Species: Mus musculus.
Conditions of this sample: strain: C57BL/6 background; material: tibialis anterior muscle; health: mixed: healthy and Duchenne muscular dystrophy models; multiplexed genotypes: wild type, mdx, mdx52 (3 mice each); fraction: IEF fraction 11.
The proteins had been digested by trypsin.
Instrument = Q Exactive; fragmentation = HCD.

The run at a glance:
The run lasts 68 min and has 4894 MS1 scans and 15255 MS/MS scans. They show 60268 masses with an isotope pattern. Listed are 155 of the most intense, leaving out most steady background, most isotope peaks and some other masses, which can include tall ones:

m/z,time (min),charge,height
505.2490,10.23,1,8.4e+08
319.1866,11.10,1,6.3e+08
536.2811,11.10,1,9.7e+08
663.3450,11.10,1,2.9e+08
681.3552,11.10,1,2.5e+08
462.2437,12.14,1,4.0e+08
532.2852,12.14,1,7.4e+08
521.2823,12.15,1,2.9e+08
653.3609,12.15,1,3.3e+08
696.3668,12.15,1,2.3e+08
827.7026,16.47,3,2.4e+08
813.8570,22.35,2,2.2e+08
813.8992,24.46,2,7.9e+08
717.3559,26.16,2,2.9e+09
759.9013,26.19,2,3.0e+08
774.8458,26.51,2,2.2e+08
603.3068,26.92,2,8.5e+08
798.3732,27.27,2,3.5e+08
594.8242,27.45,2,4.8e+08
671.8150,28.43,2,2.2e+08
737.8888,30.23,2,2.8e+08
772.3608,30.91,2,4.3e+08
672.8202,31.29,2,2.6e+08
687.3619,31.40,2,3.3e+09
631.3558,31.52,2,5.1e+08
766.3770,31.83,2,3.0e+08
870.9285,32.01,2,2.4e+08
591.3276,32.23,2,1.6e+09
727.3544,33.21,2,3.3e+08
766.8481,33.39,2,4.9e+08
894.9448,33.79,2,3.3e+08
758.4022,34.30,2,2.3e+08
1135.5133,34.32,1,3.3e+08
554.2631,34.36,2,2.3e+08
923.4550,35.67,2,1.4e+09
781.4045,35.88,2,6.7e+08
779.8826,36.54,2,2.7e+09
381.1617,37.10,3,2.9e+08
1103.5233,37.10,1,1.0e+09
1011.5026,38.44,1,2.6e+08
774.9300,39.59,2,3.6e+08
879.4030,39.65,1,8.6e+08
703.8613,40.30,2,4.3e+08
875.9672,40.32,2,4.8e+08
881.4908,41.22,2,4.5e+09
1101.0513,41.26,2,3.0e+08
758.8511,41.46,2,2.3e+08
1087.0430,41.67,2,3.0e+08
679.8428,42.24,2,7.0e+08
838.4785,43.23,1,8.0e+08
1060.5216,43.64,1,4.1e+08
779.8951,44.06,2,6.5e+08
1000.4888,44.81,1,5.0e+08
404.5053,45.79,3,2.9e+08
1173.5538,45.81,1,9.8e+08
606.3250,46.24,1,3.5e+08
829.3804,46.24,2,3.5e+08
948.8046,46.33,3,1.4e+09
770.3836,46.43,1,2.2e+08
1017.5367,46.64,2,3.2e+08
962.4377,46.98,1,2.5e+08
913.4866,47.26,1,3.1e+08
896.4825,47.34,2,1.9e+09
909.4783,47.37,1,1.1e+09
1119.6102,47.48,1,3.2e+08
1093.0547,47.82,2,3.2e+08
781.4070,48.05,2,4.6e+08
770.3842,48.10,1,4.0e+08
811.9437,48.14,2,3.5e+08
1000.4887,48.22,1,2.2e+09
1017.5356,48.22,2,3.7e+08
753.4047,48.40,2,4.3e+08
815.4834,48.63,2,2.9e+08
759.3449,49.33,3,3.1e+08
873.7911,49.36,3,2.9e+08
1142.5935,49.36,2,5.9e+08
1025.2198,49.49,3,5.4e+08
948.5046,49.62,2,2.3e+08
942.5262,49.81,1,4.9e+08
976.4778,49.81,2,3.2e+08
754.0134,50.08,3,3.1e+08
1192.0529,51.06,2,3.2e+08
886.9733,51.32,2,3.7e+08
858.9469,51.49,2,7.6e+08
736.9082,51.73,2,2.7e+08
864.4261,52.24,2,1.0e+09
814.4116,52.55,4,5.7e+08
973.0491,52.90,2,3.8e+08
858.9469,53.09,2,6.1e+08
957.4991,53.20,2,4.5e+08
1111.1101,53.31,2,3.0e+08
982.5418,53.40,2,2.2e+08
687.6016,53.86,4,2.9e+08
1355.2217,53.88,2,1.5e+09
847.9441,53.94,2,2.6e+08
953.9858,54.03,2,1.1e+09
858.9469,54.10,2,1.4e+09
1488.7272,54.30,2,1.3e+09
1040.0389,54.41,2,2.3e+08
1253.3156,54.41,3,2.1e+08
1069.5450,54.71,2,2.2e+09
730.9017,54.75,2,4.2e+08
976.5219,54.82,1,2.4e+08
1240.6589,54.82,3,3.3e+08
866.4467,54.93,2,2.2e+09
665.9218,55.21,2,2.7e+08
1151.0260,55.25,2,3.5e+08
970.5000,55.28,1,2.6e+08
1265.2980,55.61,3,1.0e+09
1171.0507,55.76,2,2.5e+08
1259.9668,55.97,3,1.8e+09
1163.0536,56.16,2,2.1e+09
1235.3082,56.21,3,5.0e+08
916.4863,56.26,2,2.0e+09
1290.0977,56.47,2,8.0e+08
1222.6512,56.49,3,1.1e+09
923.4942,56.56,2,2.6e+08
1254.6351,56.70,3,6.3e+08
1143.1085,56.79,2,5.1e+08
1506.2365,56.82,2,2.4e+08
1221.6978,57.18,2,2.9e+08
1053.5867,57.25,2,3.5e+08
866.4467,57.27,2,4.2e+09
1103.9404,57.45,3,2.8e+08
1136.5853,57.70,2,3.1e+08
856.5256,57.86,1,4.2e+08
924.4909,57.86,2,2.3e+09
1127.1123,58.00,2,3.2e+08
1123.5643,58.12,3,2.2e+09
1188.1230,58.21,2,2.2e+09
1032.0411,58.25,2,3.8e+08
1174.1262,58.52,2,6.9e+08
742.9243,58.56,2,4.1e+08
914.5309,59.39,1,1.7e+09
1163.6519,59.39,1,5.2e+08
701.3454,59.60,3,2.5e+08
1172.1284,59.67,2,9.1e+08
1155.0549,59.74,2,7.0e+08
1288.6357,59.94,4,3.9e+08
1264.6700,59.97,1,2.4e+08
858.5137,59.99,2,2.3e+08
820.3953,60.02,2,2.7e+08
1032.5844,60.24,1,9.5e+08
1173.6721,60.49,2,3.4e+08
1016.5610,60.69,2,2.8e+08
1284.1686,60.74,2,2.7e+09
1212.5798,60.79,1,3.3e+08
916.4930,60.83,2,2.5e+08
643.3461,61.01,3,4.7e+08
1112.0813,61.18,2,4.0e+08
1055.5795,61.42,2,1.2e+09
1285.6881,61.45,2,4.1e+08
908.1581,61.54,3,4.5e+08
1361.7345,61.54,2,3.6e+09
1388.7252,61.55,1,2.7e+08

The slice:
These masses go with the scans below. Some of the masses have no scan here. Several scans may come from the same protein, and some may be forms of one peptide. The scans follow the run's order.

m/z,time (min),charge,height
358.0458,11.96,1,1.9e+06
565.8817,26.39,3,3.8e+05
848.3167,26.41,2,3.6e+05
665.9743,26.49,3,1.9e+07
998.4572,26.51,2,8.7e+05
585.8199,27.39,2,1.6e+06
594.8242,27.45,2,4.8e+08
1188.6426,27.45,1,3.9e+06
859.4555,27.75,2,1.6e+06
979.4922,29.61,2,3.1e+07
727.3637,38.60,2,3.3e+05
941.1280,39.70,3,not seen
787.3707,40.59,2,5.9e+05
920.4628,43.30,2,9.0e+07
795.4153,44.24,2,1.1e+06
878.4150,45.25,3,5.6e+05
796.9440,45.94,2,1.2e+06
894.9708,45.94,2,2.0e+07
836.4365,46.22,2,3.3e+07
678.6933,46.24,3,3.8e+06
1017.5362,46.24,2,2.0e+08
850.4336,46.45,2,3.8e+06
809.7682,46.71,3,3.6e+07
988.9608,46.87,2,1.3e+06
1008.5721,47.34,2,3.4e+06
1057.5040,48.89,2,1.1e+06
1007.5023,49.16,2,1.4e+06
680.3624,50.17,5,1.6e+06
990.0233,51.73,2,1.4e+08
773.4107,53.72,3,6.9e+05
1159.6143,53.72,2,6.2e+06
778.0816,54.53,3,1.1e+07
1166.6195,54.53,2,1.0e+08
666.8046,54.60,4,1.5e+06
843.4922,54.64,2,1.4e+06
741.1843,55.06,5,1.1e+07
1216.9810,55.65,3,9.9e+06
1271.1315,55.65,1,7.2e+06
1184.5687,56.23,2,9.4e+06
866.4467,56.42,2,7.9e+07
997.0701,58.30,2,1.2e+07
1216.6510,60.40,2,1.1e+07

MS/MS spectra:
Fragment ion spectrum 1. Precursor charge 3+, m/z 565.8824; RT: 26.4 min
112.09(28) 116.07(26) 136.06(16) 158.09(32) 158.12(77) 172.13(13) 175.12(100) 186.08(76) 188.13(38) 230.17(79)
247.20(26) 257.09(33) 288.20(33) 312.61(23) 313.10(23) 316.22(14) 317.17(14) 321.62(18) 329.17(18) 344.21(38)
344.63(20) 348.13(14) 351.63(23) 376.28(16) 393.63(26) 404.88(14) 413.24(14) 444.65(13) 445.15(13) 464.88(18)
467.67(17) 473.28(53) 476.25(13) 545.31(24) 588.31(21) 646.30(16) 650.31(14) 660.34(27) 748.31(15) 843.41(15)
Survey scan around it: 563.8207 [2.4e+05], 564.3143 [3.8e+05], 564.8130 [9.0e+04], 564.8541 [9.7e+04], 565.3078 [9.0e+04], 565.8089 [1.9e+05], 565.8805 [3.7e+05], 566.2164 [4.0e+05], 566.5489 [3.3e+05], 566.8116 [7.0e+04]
Fragment assignments: y1 175.12; y2 288.20; y5^2 351.63; b1 344.21; b4 748.31; y1-NH3 158.09; a1 316.22; a2 476.25; imm. R-NH3 112.09; tag ion 230.17
Peptide call: (+229.16)-NC(+57.02)EDMDEC(+57.02)SIR with a calcium ion in place of two protons (+37.947 Da); the site is not settled
Assignment confidence: 0.90

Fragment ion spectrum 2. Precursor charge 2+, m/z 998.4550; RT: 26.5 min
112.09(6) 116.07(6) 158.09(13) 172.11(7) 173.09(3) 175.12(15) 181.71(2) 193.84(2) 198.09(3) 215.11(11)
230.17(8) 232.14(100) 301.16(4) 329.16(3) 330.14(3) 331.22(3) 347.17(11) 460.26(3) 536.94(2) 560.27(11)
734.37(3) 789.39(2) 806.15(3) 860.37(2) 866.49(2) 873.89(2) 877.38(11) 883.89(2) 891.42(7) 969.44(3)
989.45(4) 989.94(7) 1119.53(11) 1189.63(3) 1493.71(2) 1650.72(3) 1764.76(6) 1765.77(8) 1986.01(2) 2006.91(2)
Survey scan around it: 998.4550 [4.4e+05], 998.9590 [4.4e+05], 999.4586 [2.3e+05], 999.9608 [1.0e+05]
Fragment assignments: y1 175.12; y2 232.14; y3 347.17; y7 877.38; b1 331.22; b2 460.26; b5 891.42; b7 1119.53; b7^2 560.27; b12 1764.76; y1-NH3 158.09; y2-NH3 215.11; y3-H2O 329.16; y3-NH3 330.14; b12-H2O^2 873.89; precursor-H2O^2 989.45; precursor-NH3^2 989.94; imm. R-NH3 112.09; tag ion 230.17; b12 13C 1765.77
Peptide call: (+229.16)-TEC(+57.02)RDIDEC(+57.02)LQN(+0.98)GR
Assignment confidence: 0.99

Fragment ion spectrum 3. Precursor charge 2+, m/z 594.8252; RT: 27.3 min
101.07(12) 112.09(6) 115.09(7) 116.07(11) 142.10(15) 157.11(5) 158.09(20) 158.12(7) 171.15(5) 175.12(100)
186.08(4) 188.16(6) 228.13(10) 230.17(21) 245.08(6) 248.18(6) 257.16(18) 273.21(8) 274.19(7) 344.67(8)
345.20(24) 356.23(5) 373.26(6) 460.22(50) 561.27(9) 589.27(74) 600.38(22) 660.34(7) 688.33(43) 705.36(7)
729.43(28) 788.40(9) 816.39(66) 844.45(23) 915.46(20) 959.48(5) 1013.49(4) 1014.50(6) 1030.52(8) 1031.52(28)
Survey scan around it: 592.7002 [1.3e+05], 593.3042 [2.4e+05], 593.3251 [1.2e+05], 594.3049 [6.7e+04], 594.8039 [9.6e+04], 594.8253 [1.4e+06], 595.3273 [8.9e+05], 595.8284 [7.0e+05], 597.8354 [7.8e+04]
Fragment assignments: y1 175.12; y2 274.19; y3 373.26; y5 600.38; y6 729.43; y7 844.45; b1 345.20; b2 460.22; b3 589.27; b4 688.33; b5 816.39; b6 915.46; y1-H2O 157.11; y1-NH3 158.09; y2-NH3 257.16; y3-NH3 356.23; a3 561.27; a4 660.34; a5 788.40; internal VQ 228.13; internal DE 245.08; imm. Q 101.07; imm. R-NH3 112.09; tag ion 230.17
Peptide call: (+229.16)-DDEVQVVR
Assignment confidence: 0.99

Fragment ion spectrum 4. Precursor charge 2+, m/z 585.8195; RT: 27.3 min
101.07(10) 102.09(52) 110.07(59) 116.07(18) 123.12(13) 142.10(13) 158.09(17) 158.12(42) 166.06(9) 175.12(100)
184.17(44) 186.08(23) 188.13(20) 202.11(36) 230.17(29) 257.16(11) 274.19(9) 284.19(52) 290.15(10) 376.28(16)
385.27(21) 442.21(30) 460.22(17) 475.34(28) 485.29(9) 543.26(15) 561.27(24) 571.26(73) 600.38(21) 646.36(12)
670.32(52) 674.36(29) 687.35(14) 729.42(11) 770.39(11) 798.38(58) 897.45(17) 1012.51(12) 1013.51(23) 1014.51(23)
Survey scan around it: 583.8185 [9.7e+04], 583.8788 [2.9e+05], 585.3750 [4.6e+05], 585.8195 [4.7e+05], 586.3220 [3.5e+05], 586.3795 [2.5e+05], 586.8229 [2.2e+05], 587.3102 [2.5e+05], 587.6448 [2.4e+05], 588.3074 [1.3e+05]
Fragment assignments: y1 175.12; y2 274.19; y5 600.38; y6 729.42; b2 442.21; b3 571.26; b4 670.32; b5 798.38; b6 897.45; y1-NH3 158.09; y2-NH3 257.16; a3 543.26; a5 770.39; imm. Q 101.07; tag ion 230.17
Peptide call: (+229.16)-DD(-18.01)EVQVVR
Assignment confidence: 0.45
Competing matches: (+229.16)-D(-18.01)DEVQVVR [0.45]
The site of the modification is ambiguous.

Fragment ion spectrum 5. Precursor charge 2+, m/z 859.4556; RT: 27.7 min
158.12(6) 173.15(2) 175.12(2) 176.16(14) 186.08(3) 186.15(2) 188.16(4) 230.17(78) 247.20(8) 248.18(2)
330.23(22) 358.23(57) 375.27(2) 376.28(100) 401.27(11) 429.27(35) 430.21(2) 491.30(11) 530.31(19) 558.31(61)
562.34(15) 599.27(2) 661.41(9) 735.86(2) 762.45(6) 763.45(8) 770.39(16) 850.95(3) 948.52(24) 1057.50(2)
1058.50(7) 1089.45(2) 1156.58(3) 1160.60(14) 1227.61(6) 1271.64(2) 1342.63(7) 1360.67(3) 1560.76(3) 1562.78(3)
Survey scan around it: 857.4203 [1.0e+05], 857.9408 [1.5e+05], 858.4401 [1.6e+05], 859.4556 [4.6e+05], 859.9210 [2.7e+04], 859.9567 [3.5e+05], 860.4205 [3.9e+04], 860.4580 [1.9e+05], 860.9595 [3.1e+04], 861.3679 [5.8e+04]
Fragment assignments: y1 376.28; y2 491.30; y3 562.34; y4 661.41; y7 948.52; y9 1160.60; b1 358.23; b2 429.27; b3 558.31; b5 770.39; b8 1057.50; b9 1156.58; b10 1227.61; b11 1342.63; y10-H2O 1271.64; a1 330.23; a2 401.27; a3 530.31; precursor-NH3^2 850.95; internal PDGTEV 599.27; tag ion 230.17
Peptide call: (+229.16)-QAEPDGTEVADK(+229.16)
Assignment confidence: 0.99

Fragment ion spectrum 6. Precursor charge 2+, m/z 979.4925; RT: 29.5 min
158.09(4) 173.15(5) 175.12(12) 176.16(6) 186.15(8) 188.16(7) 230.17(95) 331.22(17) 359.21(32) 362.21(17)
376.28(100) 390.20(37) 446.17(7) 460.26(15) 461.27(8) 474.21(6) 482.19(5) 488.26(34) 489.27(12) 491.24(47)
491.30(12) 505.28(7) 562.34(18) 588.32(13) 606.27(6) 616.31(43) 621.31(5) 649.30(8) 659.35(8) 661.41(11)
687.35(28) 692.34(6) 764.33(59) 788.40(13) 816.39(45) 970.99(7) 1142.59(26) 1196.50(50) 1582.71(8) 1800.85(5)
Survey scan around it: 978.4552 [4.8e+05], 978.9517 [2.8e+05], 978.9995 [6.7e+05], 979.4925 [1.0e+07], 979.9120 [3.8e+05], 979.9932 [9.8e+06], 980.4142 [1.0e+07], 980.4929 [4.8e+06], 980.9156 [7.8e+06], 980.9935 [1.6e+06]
Against scan 5, the neutral mass is about 240.07 Da heavier. The peaks in common include that scan's y1, y2, y3 and y4. Shifted by that mass: scan 5's b11 to 1582.71 (b13 here).
Fragment assignments: y1 376.28; y2 491.30; y3 562.34; y4 661.41; y9 1142.59; b1 359.21; b2 488.26; b3 616.31; b4 687.35; b5 816.39; b13 1582.71; a1 331.22; a2 460.26; a3 588.32; a4 659.35; a5 788.40; precursor-NH3^2 970.99; internal PD(-18.01)GTE 482.19; tag ion 230.17
Peptide call: (+229.16)-EEQAEPD(-18.01)GTEVADK(+229.16)
Assignment confidence: 0.65
Competing matches: (+229.16)-EEQAEPDGTE(-18.01)VADK(+229.16) [0.15]; (+229.16)-EEQAEPDGT(-18.01)EVADK(+229.16) [0.05]; anything else [0.15]
The site of the modification is ambiguous.

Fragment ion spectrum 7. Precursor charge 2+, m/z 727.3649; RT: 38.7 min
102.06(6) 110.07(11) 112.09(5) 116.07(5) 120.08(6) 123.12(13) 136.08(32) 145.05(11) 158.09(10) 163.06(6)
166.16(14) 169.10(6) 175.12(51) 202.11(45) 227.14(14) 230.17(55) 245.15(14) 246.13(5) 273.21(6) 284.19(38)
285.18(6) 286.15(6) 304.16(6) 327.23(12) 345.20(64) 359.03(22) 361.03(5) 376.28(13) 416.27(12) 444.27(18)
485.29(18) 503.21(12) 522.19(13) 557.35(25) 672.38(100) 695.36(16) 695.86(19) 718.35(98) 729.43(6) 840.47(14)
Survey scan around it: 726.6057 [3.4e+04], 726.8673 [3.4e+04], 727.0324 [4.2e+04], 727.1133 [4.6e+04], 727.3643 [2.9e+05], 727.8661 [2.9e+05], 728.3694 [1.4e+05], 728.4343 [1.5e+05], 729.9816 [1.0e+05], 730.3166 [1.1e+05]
Fragment assignments: y1 175.12; y2 304.16; b1 345.20; b2 444.27; b3 557.35; b4 672.38; b6 840.47; y1-NH3 158.09; y2-H2O 286.15; a2 416.27; precursor-CH4SO^2 695.36; precursor-H2O^2 718.35; internal PA 169.10; imm. E 102.06; imm. R-NH3 112.09; imm. Y 136.08; tag ion 230.17; precursor-CH4SO^2 13C 695.86
Peptide call: (+229.16)-DVLDPAYM(+15.99)ER
Assignment confidence: 0.99

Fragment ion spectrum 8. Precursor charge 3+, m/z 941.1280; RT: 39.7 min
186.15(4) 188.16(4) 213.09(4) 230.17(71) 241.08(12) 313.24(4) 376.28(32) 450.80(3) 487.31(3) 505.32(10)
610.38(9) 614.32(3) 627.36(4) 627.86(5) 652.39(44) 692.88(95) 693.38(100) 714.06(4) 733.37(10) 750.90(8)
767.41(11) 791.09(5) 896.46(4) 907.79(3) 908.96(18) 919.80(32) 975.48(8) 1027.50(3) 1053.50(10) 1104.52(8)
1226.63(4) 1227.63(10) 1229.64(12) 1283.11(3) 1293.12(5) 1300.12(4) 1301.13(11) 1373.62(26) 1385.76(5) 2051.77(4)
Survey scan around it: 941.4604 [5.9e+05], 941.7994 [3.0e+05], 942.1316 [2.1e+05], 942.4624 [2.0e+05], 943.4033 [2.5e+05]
Fragment assignments: y1 376.28; y2 505.32; y3 652.39; y4 767.41; y5 896.46; y6^2 627.36; y7^2 692.88; b6 975.48; b7 1104.52; y2-H2O 487.31; b10-CH4SO 1373.62; precursor-CH4SO^3 919.80; internal N(+0.98)MK(+229.16)E 733.37; tag ion 230.17; y6^2 13C 627.86; y7^2 13C 693.38
Peptide call: (+229.16)-SAETEK(+100.02)EM(+15.99)AN(+0.98)MK(+229.16)EDFEK(+229.16)
Assignment confidence: 0.85
Competing matches: anything else [0.15]

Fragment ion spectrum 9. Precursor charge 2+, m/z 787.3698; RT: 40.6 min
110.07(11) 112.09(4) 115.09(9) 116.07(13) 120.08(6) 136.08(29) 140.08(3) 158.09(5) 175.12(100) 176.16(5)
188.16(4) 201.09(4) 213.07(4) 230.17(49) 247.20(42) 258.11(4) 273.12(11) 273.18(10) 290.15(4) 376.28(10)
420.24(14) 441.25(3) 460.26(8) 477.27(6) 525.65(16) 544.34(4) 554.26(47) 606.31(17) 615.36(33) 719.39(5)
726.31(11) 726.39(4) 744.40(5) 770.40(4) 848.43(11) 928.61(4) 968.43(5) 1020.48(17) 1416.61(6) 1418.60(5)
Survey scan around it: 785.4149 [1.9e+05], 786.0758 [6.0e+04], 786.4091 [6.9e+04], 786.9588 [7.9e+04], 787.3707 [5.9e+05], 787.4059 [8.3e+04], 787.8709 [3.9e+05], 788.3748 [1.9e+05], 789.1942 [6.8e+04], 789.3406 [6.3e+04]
Fragment assignments: y1 175.12; y2 290.15; y4 554.26; y6 726.31; y8 968.43; b1 420.24; b2 477.27; b3 606.31; b4 719.39; b5 848.43; b7 1020.48; y1-NH3 158.09; y2-NH3 273.12; imm. R-NH3 112.09; imm. Y 136.08; tag ion 230.17
Peptide call: (+229.16)-W(+3.99)GELEGDTYDR
Assignment confidence: 0.90

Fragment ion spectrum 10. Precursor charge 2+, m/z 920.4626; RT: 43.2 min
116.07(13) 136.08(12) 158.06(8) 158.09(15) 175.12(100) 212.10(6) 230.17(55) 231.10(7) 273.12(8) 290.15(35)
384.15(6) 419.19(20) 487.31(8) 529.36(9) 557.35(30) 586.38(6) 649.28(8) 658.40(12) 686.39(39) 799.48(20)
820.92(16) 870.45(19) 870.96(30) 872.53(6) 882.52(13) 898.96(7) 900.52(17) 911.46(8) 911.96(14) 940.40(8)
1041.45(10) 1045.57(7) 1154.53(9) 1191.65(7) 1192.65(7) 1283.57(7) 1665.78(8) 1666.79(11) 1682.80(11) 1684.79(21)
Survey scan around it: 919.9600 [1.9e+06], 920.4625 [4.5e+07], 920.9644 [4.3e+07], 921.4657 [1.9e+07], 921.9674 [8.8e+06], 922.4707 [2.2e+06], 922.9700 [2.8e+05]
Fragment assignments: y1 175.12; y2 290.15; y3 419.19; y5 649.28; y7 940.40; y8 1041.45; y9 1154.53; y10 1283.57; b2 557.35; b3 686.39; b4 799.48; b5 900.52; b7 1191.65; y1-NH3 158.09; y2-NH3 273.12; b5-H2O 882.52; b6-H2O 1045.57; a2 529.36; a3 658.40; a5 872.53; precursor-H2O^2 911.46; precursor-NH3^2 911.96; internal TE 231.10; imm. Y 136.08; tag ion 230.17; b7 13C 1192.65
Peptide call: (+229.16)-VK(+100.02)ELTYQTEEDR
Assignment confidence: 0.90

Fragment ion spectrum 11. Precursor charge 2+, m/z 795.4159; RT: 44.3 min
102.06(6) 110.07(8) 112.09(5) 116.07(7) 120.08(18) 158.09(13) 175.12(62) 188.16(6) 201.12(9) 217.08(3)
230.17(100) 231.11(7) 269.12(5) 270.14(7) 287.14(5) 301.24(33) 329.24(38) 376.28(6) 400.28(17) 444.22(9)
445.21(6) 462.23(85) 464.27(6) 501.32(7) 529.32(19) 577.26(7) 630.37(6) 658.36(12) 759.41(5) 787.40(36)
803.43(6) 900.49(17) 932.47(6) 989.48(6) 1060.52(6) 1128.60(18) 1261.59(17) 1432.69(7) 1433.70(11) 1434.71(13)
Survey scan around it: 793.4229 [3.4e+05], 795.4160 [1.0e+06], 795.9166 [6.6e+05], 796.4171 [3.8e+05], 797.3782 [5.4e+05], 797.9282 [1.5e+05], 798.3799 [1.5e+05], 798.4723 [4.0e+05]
Fragment assignments: y1 175.12; y4 462.23; y5 577.26; y7 803.43; y8 932.47; y11 1261.59; b1 329.24; b2 400.28; b3 529.32; b4 658.36; b5 787.40; b6 900.49; b8 1128.60; y1-NH3 158.09; y2-NH3 287.14; y4-H2O 444.22; y4-NH3 445.21; a1 301.24; a3 501.32; a4 630.37; a5 759.41; internal SE 217.08; imm. E 102.06; imm. R-NH3 112.09; tag ion 230.17
Peptide call: (+229.16)-VAEQ(+0.98)ELLDASER
Assignment confidence: 0.99

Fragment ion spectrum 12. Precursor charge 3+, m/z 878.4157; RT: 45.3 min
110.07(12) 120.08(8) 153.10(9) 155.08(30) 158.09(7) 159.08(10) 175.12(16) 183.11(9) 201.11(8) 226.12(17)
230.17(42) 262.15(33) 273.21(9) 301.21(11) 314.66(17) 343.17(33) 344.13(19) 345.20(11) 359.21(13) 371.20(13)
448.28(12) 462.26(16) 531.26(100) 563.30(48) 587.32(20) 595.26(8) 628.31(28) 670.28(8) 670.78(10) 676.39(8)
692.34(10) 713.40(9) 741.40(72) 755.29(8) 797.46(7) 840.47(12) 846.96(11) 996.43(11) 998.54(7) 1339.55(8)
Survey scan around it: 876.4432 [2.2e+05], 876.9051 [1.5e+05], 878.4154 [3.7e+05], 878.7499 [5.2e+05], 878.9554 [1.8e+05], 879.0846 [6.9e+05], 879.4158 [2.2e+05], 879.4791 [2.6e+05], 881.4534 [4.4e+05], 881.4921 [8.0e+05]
Fragment assignments: y1 175.12; y3 343.17; y5 595.26; y6 755.29; y8 996.43; y11 1339.55; y11^2 670.28; b1 345.20; b3 531.26; b4 628.31; b5 741.40; b6 840.47; b8 998.54; y1-NH3 158.09; a5 713.40; internal PG 155.08; internal TG 159.08; internal GAP 226.12; internal PMD 344.13; imm. H 110.07; tag ion 230.17; y11^2 13C 670.78
Peptide call: (+229.16)-DADPLVTGAPGAPMDLQC(+57.02)HDAN(-17.03)R
Assignment confidence: 0.70
Competing matches: anything else [0.30]

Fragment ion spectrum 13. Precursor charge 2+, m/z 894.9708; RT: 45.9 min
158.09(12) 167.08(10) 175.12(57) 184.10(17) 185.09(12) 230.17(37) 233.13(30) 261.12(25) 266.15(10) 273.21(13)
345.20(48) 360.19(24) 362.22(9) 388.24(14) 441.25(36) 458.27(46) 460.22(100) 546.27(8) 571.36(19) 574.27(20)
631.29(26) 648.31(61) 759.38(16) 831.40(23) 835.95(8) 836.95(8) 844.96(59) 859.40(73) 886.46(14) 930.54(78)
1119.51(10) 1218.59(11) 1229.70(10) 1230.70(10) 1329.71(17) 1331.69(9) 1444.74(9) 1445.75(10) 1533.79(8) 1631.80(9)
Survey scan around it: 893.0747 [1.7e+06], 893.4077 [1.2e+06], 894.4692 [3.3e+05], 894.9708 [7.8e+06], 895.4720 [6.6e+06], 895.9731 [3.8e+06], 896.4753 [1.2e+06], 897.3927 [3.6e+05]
Fragment assignments: y1 175.12; y4 458.27; y5 571.36; y8 930.54; y11 1329.71; y12 1444.74; b1 345.20; b2 460.22; b3 574.27; b4 631.29; b5 859.40; b7 1119.51; b8 1218.59; y1-NH3 158.09; y4-NH3 441.25; a3 546.27; a5 831.40; precursor-NH3^2 886.46; internal PS-H2O 167.08; internal PS 185.09; internal PY-CO 233.13; internal PY 261.12; internal PYV 360.19; tag ion 230.17; y12 13C 1445.75
Peptide call: (+229.16)-DDNGK(+100.02)PYVLPSVR
Assignment confidence: 0.90

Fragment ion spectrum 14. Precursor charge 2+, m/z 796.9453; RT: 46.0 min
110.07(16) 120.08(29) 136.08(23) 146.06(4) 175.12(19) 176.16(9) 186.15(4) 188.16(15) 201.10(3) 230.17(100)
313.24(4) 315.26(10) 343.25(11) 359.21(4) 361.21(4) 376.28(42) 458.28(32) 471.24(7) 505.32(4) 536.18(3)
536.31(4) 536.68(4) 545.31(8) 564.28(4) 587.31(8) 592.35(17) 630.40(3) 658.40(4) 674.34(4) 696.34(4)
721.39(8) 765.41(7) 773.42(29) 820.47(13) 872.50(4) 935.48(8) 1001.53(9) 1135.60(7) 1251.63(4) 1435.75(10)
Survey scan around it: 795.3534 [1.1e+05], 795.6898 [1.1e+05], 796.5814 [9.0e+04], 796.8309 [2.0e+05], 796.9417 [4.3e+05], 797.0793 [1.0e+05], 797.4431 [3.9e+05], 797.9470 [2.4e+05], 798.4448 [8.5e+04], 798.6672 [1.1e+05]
Fragment assignments: y1 376.28; y2 505.32; y3 592.35; y4 721.39; y5 820.47; y6 935.48; y8 1135.60; b1 343.25; b2 458.28; b3 545.31; b4 658.40; b5 773.42; b6 872.50; b7 1001.53; a1 315.26; a4 630.40; tag ion 230.17
Peptide call: (+229.16)-LDSLDVESEK(+229.16)
Assignment confidence: 0.99

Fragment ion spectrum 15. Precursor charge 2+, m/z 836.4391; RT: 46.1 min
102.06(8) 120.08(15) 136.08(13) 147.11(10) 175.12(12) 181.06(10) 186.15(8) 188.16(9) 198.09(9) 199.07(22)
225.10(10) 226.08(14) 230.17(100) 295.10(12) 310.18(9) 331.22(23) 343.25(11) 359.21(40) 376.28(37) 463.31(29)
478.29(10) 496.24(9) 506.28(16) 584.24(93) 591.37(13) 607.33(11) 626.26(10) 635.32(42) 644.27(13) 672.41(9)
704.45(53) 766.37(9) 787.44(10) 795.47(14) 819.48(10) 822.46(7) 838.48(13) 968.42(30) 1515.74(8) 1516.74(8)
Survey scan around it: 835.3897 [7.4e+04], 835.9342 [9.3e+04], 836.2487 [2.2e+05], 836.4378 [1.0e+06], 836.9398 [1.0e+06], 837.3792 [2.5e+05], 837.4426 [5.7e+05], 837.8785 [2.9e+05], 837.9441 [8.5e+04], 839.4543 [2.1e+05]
Fragment assignments: y1 376.28; y2 463.31; y3 591.37; y4 704.45; y5 819.48; b1 359.21; b2 506.28; b3 635.32; b4 766.37; b6 968.42; a1 331.22; a2 478.29; a3 607.33; imm. E 102.06; imm. F 120.08; tag ion 230.17
Peptide call: (+229.16)-EFEMSN(+0.98)LQSK(+229.16)
Assignment confidence: 0.99

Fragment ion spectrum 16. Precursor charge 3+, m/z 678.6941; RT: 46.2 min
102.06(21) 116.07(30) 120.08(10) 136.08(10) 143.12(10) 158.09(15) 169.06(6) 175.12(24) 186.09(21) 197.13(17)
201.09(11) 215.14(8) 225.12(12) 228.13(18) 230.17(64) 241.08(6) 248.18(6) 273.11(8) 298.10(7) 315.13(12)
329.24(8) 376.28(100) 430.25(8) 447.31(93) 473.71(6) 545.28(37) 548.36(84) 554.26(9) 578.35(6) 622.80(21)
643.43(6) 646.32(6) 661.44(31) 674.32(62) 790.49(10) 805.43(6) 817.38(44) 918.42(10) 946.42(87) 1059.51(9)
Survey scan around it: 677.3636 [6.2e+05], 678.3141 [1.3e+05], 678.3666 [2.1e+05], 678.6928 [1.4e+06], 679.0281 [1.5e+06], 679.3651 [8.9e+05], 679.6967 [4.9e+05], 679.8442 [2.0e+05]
Fragment assignments: y1 376.28; y2 447.31; y3 548.36; y4 661.44; y5 790.49; b2 430.25; b3 545.28; b4 674.32; b5 817.38; b6 946.42; b7 1059.51; y4-H2O 643.43; a4 646.32; a6 918.42; internal NA-CO 158.09; internal NA 186.09; internal LT-H2O 197.13; internal AE 201.09; internal LT 215.14; internal IN 228.13; internal EE(+14.02) 273.11; internal NAE 315.13; imm. E 102.06; tag ion 230.17
Peptide call: (+229.16)-AEDEE(+14.02)EINAELTAK(+229.16)
Assignment confidence: 0.90

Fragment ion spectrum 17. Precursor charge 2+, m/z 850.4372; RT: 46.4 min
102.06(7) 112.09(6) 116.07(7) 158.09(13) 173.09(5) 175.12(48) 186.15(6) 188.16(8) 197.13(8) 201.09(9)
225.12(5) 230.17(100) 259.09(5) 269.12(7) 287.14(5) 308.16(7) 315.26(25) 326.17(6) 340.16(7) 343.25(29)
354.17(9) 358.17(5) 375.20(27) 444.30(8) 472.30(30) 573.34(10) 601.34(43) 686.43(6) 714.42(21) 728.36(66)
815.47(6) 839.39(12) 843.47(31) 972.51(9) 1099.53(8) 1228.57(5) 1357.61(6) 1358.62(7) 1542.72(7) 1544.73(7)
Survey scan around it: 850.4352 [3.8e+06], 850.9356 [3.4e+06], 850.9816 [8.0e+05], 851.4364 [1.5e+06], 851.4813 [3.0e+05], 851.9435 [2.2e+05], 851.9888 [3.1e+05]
Fragment assignments: y1 175.12; y3 375.20; y6 728.36; y9 1099.53; y10 1228.57; y11 1357.61; b1 343.25; b2 472.30; b3 601.34; b4 714.42; b5 843.47; b6 972.51; y1-NH3 158.09; y2-NH3 287.14; y3-NH3 358.17; y7-H2O 839.39; a1 315.26; a2 444.30; a3 573.34; a4 686.43; a5 815.47; internal AE-CO 173.09; internal IE(-18.01)-CO 197.13; internal AE 201.09; internal IE(-18.01) 225.12; internal EE 259.09; internal EIE(-18.01) 354.17; imm. E 102.06; imm. R-NH3 112.09; tag ion 230.17; y11 13C 1358.62
Peptide call: (+229.16)-IEELEEEIE(-18.01)AER
Assignment confidence: 0.30
Competing matches: (+229.16)-IEELEEE(-18.01)IEAER [0.30]; (+229.16)-IEELEEE(-18.01)LEAER [0.30]

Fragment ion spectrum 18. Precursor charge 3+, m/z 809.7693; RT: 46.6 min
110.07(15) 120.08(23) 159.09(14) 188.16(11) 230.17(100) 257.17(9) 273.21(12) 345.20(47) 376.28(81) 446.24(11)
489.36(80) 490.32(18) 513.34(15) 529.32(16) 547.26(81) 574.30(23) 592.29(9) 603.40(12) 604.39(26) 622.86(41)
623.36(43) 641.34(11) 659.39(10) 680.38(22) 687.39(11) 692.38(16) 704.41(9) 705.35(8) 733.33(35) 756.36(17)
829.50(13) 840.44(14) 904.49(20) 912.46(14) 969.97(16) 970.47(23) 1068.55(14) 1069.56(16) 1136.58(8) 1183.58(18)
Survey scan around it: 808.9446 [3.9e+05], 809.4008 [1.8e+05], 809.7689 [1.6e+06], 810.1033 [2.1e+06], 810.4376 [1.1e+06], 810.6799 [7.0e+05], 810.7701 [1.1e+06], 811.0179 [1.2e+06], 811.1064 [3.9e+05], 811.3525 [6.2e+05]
Fragment assignments: y1 376.28; y2 489.36; y3 604.39; y6 904.49; y9^2 622.86; y10^2 680.38; b1 345.20; b2 446.24; b3 574.30; b4 687.39; b5 840.44; b7 1068.55; b8 1183.58; b8^2 592.29; b14^2 912.46; b15^2 969.97; a4 659.39; imm. H 110.07; tag ion 230.17; y9^2 13C 623.36; b15^2 13C 970.47; b7 13C 1069.56
Peptide call: (+229.16)-DTQLH(+15.99)LDDALRGQDDLK(+229.16)
Assignment confidence: 0.90

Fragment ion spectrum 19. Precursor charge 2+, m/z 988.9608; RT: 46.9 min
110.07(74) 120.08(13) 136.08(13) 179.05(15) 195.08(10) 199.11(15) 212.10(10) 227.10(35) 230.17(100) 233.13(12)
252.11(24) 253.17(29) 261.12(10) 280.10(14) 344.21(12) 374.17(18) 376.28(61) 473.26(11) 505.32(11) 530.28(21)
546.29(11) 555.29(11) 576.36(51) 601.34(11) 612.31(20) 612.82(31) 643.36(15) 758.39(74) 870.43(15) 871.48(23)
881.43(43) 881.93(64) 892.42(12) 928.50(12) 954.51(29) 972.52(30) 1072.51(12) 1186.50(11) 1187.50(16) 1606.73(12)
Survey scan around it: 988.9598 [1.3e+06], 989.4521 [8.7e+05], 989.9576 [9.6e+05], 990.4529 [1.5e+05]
Fragment assignments: y1 179.05; y2 280.10; b1 344.21; b2 473.26; b3 530.28; b4 643.36; b5 758.39; b6 871.48; b7 972.52; b8^2 555.29; b9^2 612.31; b7-H2O 954.51; b8-H2O^2 546.29; internal PEF 374.17; imm. H 110.07; imm. F 120.08; tag ion 230.17
Peptide call: (+229.16)-NEGIDLTHNPEFTTC(+57.02)
Assignment confidence: 0.99

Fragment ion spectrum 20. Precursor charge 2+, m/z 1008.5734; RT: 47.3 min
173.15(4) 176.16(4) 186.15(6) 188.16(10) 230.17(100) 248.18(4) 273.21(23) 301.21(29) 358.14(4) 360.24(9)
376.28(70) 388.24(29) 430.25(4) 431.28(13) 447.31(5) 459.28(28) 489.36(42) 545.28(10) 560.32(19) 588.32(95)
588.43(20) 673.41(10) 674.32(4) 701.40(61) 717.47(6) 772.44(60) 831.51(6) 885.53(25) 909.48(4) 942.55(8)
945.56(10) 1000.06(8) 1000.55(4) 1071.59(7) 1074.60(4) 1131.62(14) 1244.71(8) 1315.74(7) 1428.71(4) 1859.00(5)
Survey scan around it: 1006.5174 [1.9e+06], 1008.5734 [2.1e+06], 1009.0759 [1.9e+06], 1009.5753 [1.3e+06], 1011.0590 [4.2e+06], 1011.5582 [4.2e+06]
Fragment assignments: y1 376.28; y2 489.36; y3 588.43; y4 717.47; y5 831.51; y6 945.56; y7 1074.60; y8 1131.62; y9 1244.71; y10 1315.74; b1 301.21; b2 388.24; b3 459.28; b4 588.32; b5 701.40; b6 772.44; b7 885.53; b8 942.55; b9 1071.59; b12 1428.71; a1 273.21; a2 360.24; a3 431.28; a4 560.32; a5 673.41; precursor-NH3^2 1000.06; internal ENN 358.14; tag ion 230.17
Peptide call: (+229.16)-ASAELALGENNEVLK(+229.16)
Assignment confidence: 0.99

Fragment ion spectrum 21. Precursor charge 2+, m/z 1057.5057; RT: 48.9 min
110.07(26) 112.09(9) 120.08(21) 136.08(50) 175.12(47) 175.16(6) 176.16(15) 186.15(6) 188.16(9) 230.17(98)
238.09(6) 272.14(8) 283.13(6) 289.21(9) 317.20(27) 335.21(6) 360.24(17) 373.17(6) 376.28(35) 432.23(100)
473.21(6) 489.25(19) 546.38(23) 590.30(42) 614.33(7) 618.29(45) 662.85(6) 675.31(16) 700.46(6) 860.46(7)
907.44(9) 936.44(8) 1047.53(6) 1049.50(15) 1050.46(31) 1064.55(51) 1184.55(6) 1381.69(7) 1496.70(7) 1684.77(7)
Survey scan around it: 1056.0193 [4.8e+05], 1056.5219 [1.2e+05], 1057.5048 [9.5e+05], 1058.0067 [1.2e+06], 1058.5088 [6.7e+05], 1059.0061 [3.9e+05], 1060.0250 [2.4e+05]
Fragment assignments: y1 175.12; y8 860.46; y10 1064.55; y11^2 590.30; y14 1496.70; b1 317.20; b2 432.23; b3 489.25; b4 618.29; b5 675.31; b8 1050.46; y2-NH3 272.14; y4-NH3 473.21; y10-NH3 1047.53; a1 289.21; imm. R-NH3 112.09; imm. F 120.08; imm. Y 136.08; tag ion 230.17
Peptide call: (+229.16)-SDGEGPYDFGGVLTNSNR
Assignment confidence: 0.99

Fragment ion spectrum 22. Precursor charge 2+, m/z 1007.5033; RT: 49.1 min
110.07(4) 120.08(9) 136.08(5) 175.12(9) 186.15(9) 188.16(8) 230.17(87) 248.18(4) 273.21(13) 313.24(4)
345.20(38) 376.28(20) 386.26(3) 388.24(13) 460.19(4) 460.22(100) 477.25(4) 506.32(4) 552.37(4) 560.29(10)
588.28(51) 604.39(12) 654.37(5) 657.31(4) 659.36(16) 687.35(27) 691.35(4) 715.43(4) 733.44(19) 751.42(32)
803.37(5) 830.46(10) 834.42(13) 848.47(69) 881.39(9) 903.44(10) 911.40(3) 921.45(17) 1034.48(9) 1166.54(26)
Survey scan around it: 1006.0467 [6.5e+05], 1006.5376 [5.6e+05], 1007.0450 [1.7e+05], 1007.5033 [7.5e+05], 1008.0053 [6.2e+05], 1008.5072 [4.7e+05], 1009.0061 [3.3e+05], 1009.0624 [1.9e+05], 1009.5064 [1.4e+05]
Fragment assignments: y3 654.37; y4 751.42; y5 848.47; b1 345.20; b2 460.22; b3 588.28; b4 687.35; b5 834.42; b6 921.45; b8 1166.54; y5-H2O 830.46; b6-H2O 903.44; b7-H2O 1034.48; a3 560.29; a4 659.36; internal PPK(+229.16) 552.37; internal PPK(+229.16)Y 715.43; imm. F 120.08; imm. Y 136.08; tag ion 230.17
Peptide call: (+229.16)-DDQVFSMNPPK(+229.16)YD
Assignment confidence: 0.99

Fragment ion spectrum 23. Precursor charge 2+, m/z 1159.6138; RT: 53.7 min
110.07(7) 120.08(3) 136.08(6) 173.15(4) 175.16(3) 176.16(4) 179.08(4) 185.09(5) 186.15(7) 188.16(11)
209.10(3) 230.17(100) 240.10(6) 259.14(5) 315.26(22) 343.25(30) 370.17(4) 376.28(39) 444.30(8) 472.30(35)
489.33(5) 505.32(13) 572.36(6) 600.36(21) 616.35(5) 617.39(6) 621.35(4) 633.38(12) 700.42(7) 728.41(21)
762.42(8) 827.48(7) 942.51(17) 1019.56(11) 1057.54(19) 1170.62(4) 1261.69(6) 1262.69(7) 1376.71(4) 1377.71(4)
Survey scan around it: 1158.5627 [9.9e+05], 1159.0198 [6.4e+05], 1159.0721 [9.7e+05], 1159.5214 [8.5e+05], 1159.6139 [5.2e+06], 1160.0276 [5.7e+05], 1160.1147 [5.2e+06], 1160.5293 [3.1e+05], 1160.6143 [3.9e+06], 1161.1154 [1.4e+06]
Fragment assignments: y1 376.28; y2 505.32; y3 633.38; y4 762.42; y7 1019.56; y9 1261.69; y10 1376.71; b1 343.25; b2 472.30; b3 600.36; b4 728.41; b5 827.48; b6 942.51; b7 1057.54; b8 1170.62; y3-NH3 616.35; a1 315.26; a2 444.30; a3 572.36; a4 700.42; tag ion 230.17; y9 13C 1262.69; y10 13C 1377.71
Peptide call: (+229.16)-LEQQVDDLEGSLEQEK(+229.16)
Assignment confidence: 0.99

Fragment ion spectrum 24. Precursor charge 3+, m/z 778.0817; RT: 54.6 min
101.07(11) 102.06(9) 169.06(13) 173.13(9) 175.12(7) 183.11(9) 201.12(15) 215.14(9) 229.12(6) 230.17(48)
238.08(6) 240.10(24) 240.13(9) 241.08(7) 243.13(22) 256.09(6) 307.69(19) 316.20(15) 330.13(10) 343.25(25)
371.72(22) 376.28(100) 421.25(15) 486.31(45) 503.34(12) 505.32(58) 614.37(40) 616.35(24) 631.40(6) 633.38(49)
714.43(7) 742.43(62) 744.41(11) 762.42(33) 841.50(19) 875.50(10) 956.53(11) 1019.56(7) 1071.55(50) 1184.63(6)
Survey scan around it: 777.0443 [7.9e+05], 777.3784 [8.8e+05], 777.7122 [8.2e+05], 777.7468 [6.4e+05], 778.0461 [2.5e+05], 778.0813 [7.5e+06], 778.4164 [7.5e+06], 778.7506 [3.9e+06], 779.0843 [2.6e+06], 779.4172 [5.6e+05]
Against scan 23, this peptide measures about 14.01 Da heavier. The peaks in common include that scan's b1, y1, y2, y3, y4 and y7. Shifted by that mass: scan 23's b2 to 486.31, b3 to 614.37, b4 to 742.43, b5 to 841.50, b6 to 956.53.
Fragment assignments: y1 376.28; y2 505.32; y3 633.38; y4 762.42; y5 875.50; y7 1019.56; b1 343.25; b2 486.31; b3 614.37; b4 742.43; b5 841.50; b6 956.53; b7 1071.55; b8 1184.63; y3-NH3 616.35; y4-H2O 744.41; a4 714.43; internal SL-CO 173.13; internal SL-H2O 183.11; internal SL 201.12; internal LE-CO 215.14; internal DL 229.12; internal LE 243.13; internal VDD 330.13; imm. Q 101.07; imm. E 102.06; tag ion 230.17
Peptide call: (+229.16)-LE(+14.02)QQVDDLEGSLEQEK(+229.16)
Assignment confidence: 0.90

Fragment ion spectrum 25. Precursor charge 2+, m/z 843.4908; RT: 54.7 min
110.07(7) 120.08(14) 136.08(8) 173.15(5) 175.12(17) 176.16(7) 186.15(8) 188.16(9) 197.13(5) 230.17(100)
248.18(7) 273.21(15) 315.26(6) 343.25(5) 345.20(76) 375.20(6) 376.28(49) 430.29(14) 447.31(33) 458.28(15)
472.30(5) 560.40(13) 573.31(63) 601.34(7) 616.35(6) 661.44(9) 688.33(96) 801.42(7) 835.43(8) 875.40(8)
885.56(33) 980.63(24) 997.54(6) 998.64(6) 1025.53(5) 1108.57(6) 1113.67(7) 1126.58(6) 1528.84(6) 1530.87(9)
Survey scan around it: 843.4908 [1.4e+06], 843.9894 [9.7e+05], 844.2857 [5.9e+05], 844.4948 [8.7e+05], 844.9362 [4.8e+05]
Fragment assignments: y1 376.28; y2 447.31; y3 560.40; y4 661.44; y6 885.56; y7 998.64; y8 1113.67; b1 345.20; b2 458.28; b3 573.31; b4 688.33; b5 801.42; b7 1025.53; b8 1126.58; y7-H2O 980.63; b8-H2O 1108.57; a2 430.29; a7 997.54; tag ion 230.17
Peptide call: (+229.16)-DIDDLE(-18.01)LTLAK(+229.16)
Assignment confidence: 0.90

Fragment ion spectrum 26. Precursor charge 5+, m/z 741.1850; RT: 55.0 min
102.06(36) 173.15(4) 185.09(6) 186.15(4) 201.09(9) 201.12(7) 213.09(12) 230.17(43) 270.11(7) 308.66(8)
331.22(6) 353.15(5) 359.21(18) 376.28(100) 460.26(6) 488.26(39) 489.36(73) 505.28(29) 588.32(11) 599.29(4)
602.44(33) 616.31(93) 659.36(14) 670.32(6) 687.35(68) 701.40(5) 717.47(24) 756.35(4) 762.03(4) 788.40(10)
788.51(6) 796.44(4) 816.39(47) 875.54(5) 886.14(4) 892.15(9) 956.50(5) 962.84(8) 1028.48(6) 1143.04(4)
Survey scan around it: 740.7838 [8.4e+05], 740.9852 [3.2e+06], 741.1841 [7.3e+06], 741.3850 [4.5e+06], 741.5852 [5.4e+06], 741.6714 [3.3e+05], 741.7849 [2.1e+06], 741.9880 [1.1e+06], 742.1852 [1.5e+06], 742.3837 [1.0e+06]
Fragment assignments: y1 376.28; y2 489.36; b1 359.21; b2 488.26; b3 616.31; b4 687.35; b5 816.39; b7 1028.48; b3-NH3 599.29; b4-NH3 670.32; a1 331.22; a2 460.26; a3 588.32; a4 659.36; a5 788.40; internal PD-CO 185.09; internal AE 201.09; internal PD 213.09; internal PDG 270.11; imm. E 102.06; tag ion 230.17
Peptide call: (+229.16)-EEQAEPDGTEVADK(+229.16)AGYLMGLNSAEM(+15.99)LK(+229.16) picked at isotope +2
Assignment confidence: 0.50
Competing matches: (+229.16)-EEQAEPDGTEVADK(+229.16)AGYLM(+15.99)GLNSAEMLK(+229.16) picked at isotope +2 [0.35]
The site of the modification is ambiguous.

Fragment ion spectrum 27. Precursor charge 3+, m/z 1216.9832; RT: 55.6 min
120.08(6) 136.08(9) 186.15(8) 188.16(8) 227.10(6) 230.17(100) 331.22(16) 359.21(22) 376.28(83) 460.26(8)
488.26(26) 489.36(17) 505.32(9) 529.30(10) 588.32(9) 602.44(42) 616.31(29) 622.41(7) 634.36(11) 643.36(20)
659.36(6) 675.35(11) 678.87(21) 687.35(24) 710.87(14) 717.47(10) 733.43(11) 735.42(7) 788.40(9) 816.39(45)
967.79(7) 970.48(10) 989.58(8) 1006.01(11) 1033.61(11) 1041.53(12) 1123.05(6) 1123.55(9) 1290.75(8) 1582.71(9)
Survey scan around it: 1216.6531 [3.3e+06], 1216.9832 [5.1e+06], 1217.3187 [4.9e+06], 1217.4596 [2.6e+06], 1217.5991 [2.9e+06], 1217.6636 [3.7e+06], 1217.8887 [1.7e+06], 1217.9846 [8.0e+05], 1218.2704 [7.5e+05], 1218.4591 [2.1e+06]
Fragment assignments: none made
Peptide call: unassigned

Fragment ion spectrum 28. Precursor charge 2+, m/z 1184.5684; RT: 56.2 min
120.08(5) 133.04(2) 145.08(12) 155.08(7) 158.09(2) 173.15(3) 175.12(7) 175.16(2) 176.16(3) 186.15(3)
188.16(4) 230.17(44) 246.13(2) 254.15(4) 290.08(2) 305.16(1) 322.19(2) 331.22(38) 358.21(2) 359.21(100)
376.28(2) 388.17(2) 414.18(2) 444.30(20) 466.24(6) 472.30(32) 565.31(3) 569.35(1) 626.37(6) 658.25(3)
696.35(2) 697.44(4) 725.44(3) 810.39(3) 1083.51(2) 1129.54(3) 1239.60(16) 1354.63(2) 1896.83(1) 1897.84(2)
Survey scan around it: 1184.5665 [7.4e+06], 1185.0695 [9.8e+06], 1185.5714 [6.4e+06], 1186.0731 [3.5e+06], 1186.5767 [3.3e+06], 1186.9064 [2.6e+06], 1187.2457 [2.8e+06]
Fragment assignments: y1 175.12; y2 322.19; y4 466.24; y5 565.31; y6 696.35; y7 810.39; y9 1083.51; y11 1239.60; y12 1354.63; y17 1896.83; b1 359.21; b2 472.30; b3 569.35; b4 626.37; b5 725.44; b8 1129.54; y1-NH3 158.09; y2-NH3 305.16; a1 331.22; a2 444.30; a5 697.44; internal PG 155.08; internal PGV 254.15; internal C(+57.02)E 290.08; internal C(+57.02)IN 388.17; internal PGVC(+57.02) 414.18; internal PGVC(+57.02)EN(+0.98) 658.25; imm. F 120.08; imm. C(cam) 133.04; tag ion 230.17; y17 13C 1897.84
Peptide call: (+229.16)-EIPGVC(+57.02)EN(+0.98)GVC(+57.02)INMVGSFR
Assignment confidence: 0.99

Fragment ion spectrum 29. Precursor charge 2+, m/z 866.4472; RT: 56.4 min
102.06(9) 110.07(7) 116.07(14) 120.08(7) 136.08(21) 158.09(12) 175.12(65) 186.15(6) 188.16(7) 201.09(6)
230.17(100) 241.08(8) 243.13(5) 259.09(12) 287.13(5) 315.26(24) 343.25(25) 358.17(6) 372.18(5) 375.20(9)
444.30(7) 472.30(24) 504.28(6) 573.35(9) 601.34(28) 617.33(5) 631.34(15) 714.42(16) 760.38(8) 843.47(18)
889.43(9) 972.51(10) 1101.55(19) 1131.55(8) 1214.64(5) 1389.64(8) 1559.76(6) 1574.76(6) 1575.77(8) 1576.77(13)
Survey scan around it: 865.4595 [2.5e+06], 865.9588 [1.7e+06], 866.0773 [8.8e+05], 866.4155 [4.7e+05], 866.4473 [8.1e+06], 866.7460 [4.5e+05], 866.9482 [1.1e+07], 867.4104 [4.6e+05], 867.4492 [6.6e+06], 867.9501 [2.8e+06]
Fragment assignments: y1 175.12; y3 375.20; y5 631.34; y6 760.38; y7 889.43; y9 1131.55; y11 1389.64; b1 343.25; b2 472.30; b3 601.34; b4 714.42; b5 843.47; b6 972.51; b7 1101.55; b8 1214.64; y1-NH3 158.09; y2-NH3 287.13; y3-NH3 358.17; a1 315.26; a2 444.30; a3 573.35; internal AE 201.09; internal EE-H2O 241.08; internal EL 243.13; internal EE 259.09; internal EEL 372.18; imm. E 102.06; tag ion 230.17
Peptide call: (+229.16)-IEELEEEIE(+14.02)AER
Assignment confidence: 0.45
Competing matches: (+229.16)-IEELEEELE(+14.02)AER [0.45]
Leucine and isoleucine cannot be told apart here.

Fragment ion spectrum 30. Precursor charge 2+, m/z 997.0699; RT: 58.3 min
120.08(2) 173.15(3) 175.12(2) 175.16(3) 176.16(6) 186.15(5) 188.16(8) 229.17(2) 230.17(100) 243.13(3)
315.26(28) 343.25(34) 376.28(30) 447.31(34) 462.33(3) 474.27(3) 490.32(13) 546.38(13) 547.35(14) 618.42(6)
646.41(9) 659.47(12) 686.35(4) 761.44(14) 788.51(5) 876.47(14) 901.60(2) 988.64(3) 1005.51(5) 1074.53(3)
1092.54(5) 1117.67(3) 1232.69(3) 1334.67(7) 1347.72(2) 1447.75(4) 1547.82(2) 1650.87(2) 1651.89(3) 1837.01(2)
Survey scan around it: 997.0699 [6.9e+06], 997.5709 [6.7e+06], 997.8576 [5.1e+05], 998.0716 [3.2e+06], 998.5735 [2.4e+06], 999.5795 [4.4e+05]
Fragment assignments: y1 376.28; y2 447.31; y3 546.38; y4 659.47; y5 788.51; y6 901.60; y8 1117.67; y9 1232.69; y10 1347.72; y13 1650.87; b1 343.25; b2 490.32; b3 547.35; b4 646.41; b5 761.44; b6 876.47; b7 1005.51; b8 1092.54; b10 1334.67; b11 1447.75; b8-H2O 1074.53; a1 315.26; a2 462.33; a4 618.42; internal LE 243.13; imm. F 120.08; tag ion 230.17
Peptide call: (+229.16)-IFGVDDESLELVAK(+229.16)
Assignment confidence: 0.99

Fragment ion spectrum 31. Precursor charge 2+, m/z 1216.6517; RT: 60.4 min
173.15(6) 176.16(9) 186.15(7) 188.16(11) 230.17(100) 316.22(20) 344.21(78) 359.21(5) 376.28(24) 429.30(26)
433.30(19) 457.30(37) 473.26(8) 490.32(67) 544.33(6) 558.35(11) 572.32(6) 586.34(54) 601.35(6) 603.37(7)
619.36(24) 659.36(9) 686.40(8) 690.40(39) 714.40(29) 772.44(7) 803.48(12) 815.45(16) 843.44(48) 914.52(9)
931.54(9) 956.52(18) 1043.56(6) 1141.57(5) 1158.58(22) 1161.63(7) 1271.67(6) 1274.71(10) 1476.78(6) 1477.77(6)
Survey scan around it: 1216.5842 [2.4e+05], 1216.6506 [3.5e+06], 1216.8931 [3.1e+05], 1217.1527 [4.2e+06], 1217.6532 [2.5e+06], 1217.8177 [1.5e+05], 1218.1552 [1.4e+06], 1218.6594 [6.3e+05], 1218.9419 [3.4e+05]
Fragment assignments: y1 376.28; y2 433.30; y3 490.32; y4 619.36; y5 690.40; y6 803.48; y7 931.54; y9 1161.63; y10 1274.71; y12 1476.78; b1 344.21; b2 457.30; b3 586.34; b4 714.40; b5 843.44; b6 956.52; b7 1043.56; b8 1158.58; b9 1271.67; y4-H2O 601.35; y7-NH3 914.52; b8-NH3 1141.57; a1 316.22; a2 429.30; a3 558.35; a4 686.40; a5 815.45; tag ion 230.17; y12 13C 1477.77
Peptide call: (+229.16)-NLQ(+0.98)QEISDLTEQIAEGGK(+229.16)
Assignment confidence: 0.98

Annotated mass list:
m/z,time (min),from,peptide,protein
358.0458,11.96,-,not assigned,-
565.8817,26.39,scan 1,(+229.16)-NC(+57.02)EDMDEC(+57.02)SIR with a calcium ion in place of two protons (+37.947 Da); the site is not settled,Fbn1
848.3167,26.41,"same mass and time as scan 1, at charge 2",(+229.16)-NC(+57.02)EDMDEC(+57.02)SIR with a calcium ion in place of two protons (+37.947 Da) (unlocalised),Fbn1
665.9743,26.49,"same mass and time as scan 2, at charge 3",(+229.16)-TEC(+57.02)RDIDEC(+57.02)LQN(+0.98)GR,Fbn1
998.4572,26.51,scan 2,(+229.16)-TEC(+57.02)RDIDEC(+57.02)LQN(+0.98)GR,Fbn1
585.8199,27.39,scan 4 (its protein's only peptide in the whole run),(+229.16)-DD(-18.01)EVQVVR (site uncertain),Rpl26 (rests on one peptide)
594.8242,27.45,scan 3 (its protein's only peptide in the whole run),(+229.16)-DDEVQVVR,Rpl26 (rests on one peptide)
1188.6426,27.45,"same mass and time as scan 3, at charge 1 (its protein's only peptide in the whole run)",(+229.16)-DDEVQVVR,Rpl26 (rests on one peptide)
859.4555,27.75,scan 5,(+229.16)-QAEPDGTEVADK(+229.16),Myh4 (or a close relative)
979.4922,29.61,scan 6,(+229.16)-EEQAEPD(-18.01)GTEVADK(+229.16) (site uncertain),Myh4 (or a close relative)
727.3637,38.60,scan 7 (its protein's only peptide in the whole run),(+229.16)-DVLDPAYM(+15.99)ER,Ears2 (rests on one peptide)
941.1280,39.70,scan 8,(+229.16)-SAETEK(+100.02)EM(+15.99)AN(+0.98)MK(+229.16)EDFEK(+229.16),Myh4
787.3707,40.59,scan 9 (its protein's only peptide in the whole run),(+229.16)-W(+3.99)GELEGDTYDR,Nsun4 (rests on one peptide)
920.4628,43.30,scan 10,(+229.16)-VK(+100.02)ELTYQTEEDR,Myh4 (or a close relative)
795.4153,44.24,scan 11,(+229.16)-VAEQ(+0.98)ELLDASER,Myh4
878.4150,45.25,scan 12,(+229.16)-DADPLVTGAPGAPMDLQC(+57.02)HDAN(-17.03)R (uncertain),"Myom2, if the peptide is right"
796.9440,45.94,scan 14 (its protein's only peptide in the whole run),(+229.16)-LDSLDVESEK(+229.16),Kbtbd7 (rests on one peptide)
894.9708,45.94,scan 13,(+229.16)-DDNGK(+100.02)PYVLPSVR,Got2
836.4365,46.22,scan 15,(+229.16)-EFEMSN(+0.98)LQSK(+229.16),Myh4 (or a close relative)
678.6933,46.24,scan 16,(+229.16)-AEDEE(+14.02)EINAELTAK(+229.16),Myh4 (or a close relative)
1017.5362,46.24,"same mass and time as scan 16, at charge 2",(+229.16)-AEDEE(+14.02)EINAELTAK(+229.16),Myh4 (or a close relative)
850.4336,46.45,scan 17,(+229.16)-IEELEEEIE(-18.01)AER (site uncertain),Myh4 (or a close relative)
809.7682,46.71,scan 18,(+229.16)-DTQLH(+15.99)LDDALRGQDDLK(+229.16),Myh4
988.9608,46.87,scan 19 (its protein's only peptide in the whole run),(+229.16)-NEGIDLTHNPEFTTC(+57.02),Kars1 (rests on one peptide)
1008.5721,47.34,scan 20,(+229.16)-ASAELALGENNEVLK(+229.16),Got2
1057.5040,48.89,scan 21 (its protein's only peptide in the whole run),(+229.16)-SDGEGPYDFGGVLTNSNR,Scai (rests on one peptide)
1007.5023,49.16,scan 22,(+229.16)-DDQVFSMNPPK(+229.16)YD,Myh4
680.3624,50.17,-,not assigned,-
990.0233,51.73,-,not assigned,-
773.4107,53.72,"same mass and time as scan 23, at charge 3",(+229.16)-LEQQVDDLEGSLEQEK(+229.16),Myh4 (or a close relative)
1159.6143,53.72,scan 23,(+229.16)-LEQQVDDLEGSLEQEK(+229.16),Myh4 (or a close relative)
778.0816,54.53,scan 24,(+229.16)-LE(+14.02)QQVDDLEGSLEQEK(+229.16),Myh4 (or a close relative)
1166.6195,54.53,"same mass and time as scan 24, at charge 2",(+229.16)-LE(+14.02)QQVDDLEGSLEQEK(+229.16),Myh4 (or a close relative)
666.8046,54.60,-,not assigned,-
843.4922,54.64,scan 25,(+229.16)-DIDDLE(-18.01)LTLAK(+229.16),Myh4 (or a close relative)
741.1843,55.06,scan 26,(+229.16)-EEQAEPDGTEVADK(+229.16)AGYLMGLNSAEM(+15.99)LK(+229.16) picked at isotope +2 (site uncertain),a variant or close relative of Myh4
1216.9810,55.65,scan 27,not assigned,-
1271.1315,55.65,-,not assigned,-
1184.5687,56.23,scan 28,(+229.16)-EIPGVC(+57.02)EN(+0.98)GVC(+57.02)INMVGSFR,Fbn1
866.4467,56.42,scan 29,(+229.16)-IEELEEEIE(+14.02)AER (I or L uncertain),Myh4 (or a close relative)
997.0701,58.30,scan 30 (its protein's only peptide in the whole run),(+229.16)-IFGVDDESLELVAK(+229.16),Interferon-gamma-inducible GTPase Ifgga4 protein (G3UWE2) (rests on one peptide)
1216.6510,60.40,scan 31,(+229.16)-NLQ(+0.98)QEISDLTEQIAEGGK(+229.16),Myh4 (or a close relative)

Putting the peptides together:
- Scans 1, 2 and 28: 3 peptides of Fibrillin-1 (Fbn1, Q61554). These scans cover residues 528-541, 571-581 and 1774-1792 of its 2873 residues.
- Scans 5, 6, 8, 10, 11, 15, 16, 17, 18, 22, 23, 24, 25, 26, 29 and 31: 14 peptides of Myosin-4 (Myh4, Q5SX39) or of its close relatives.
- Scans 13 and 20: 2 peptides of Aspartate aminotransferase, mitochondrial (Got2, P05202). These scans cover residues 69-81 and 108-122 of its 430 residues.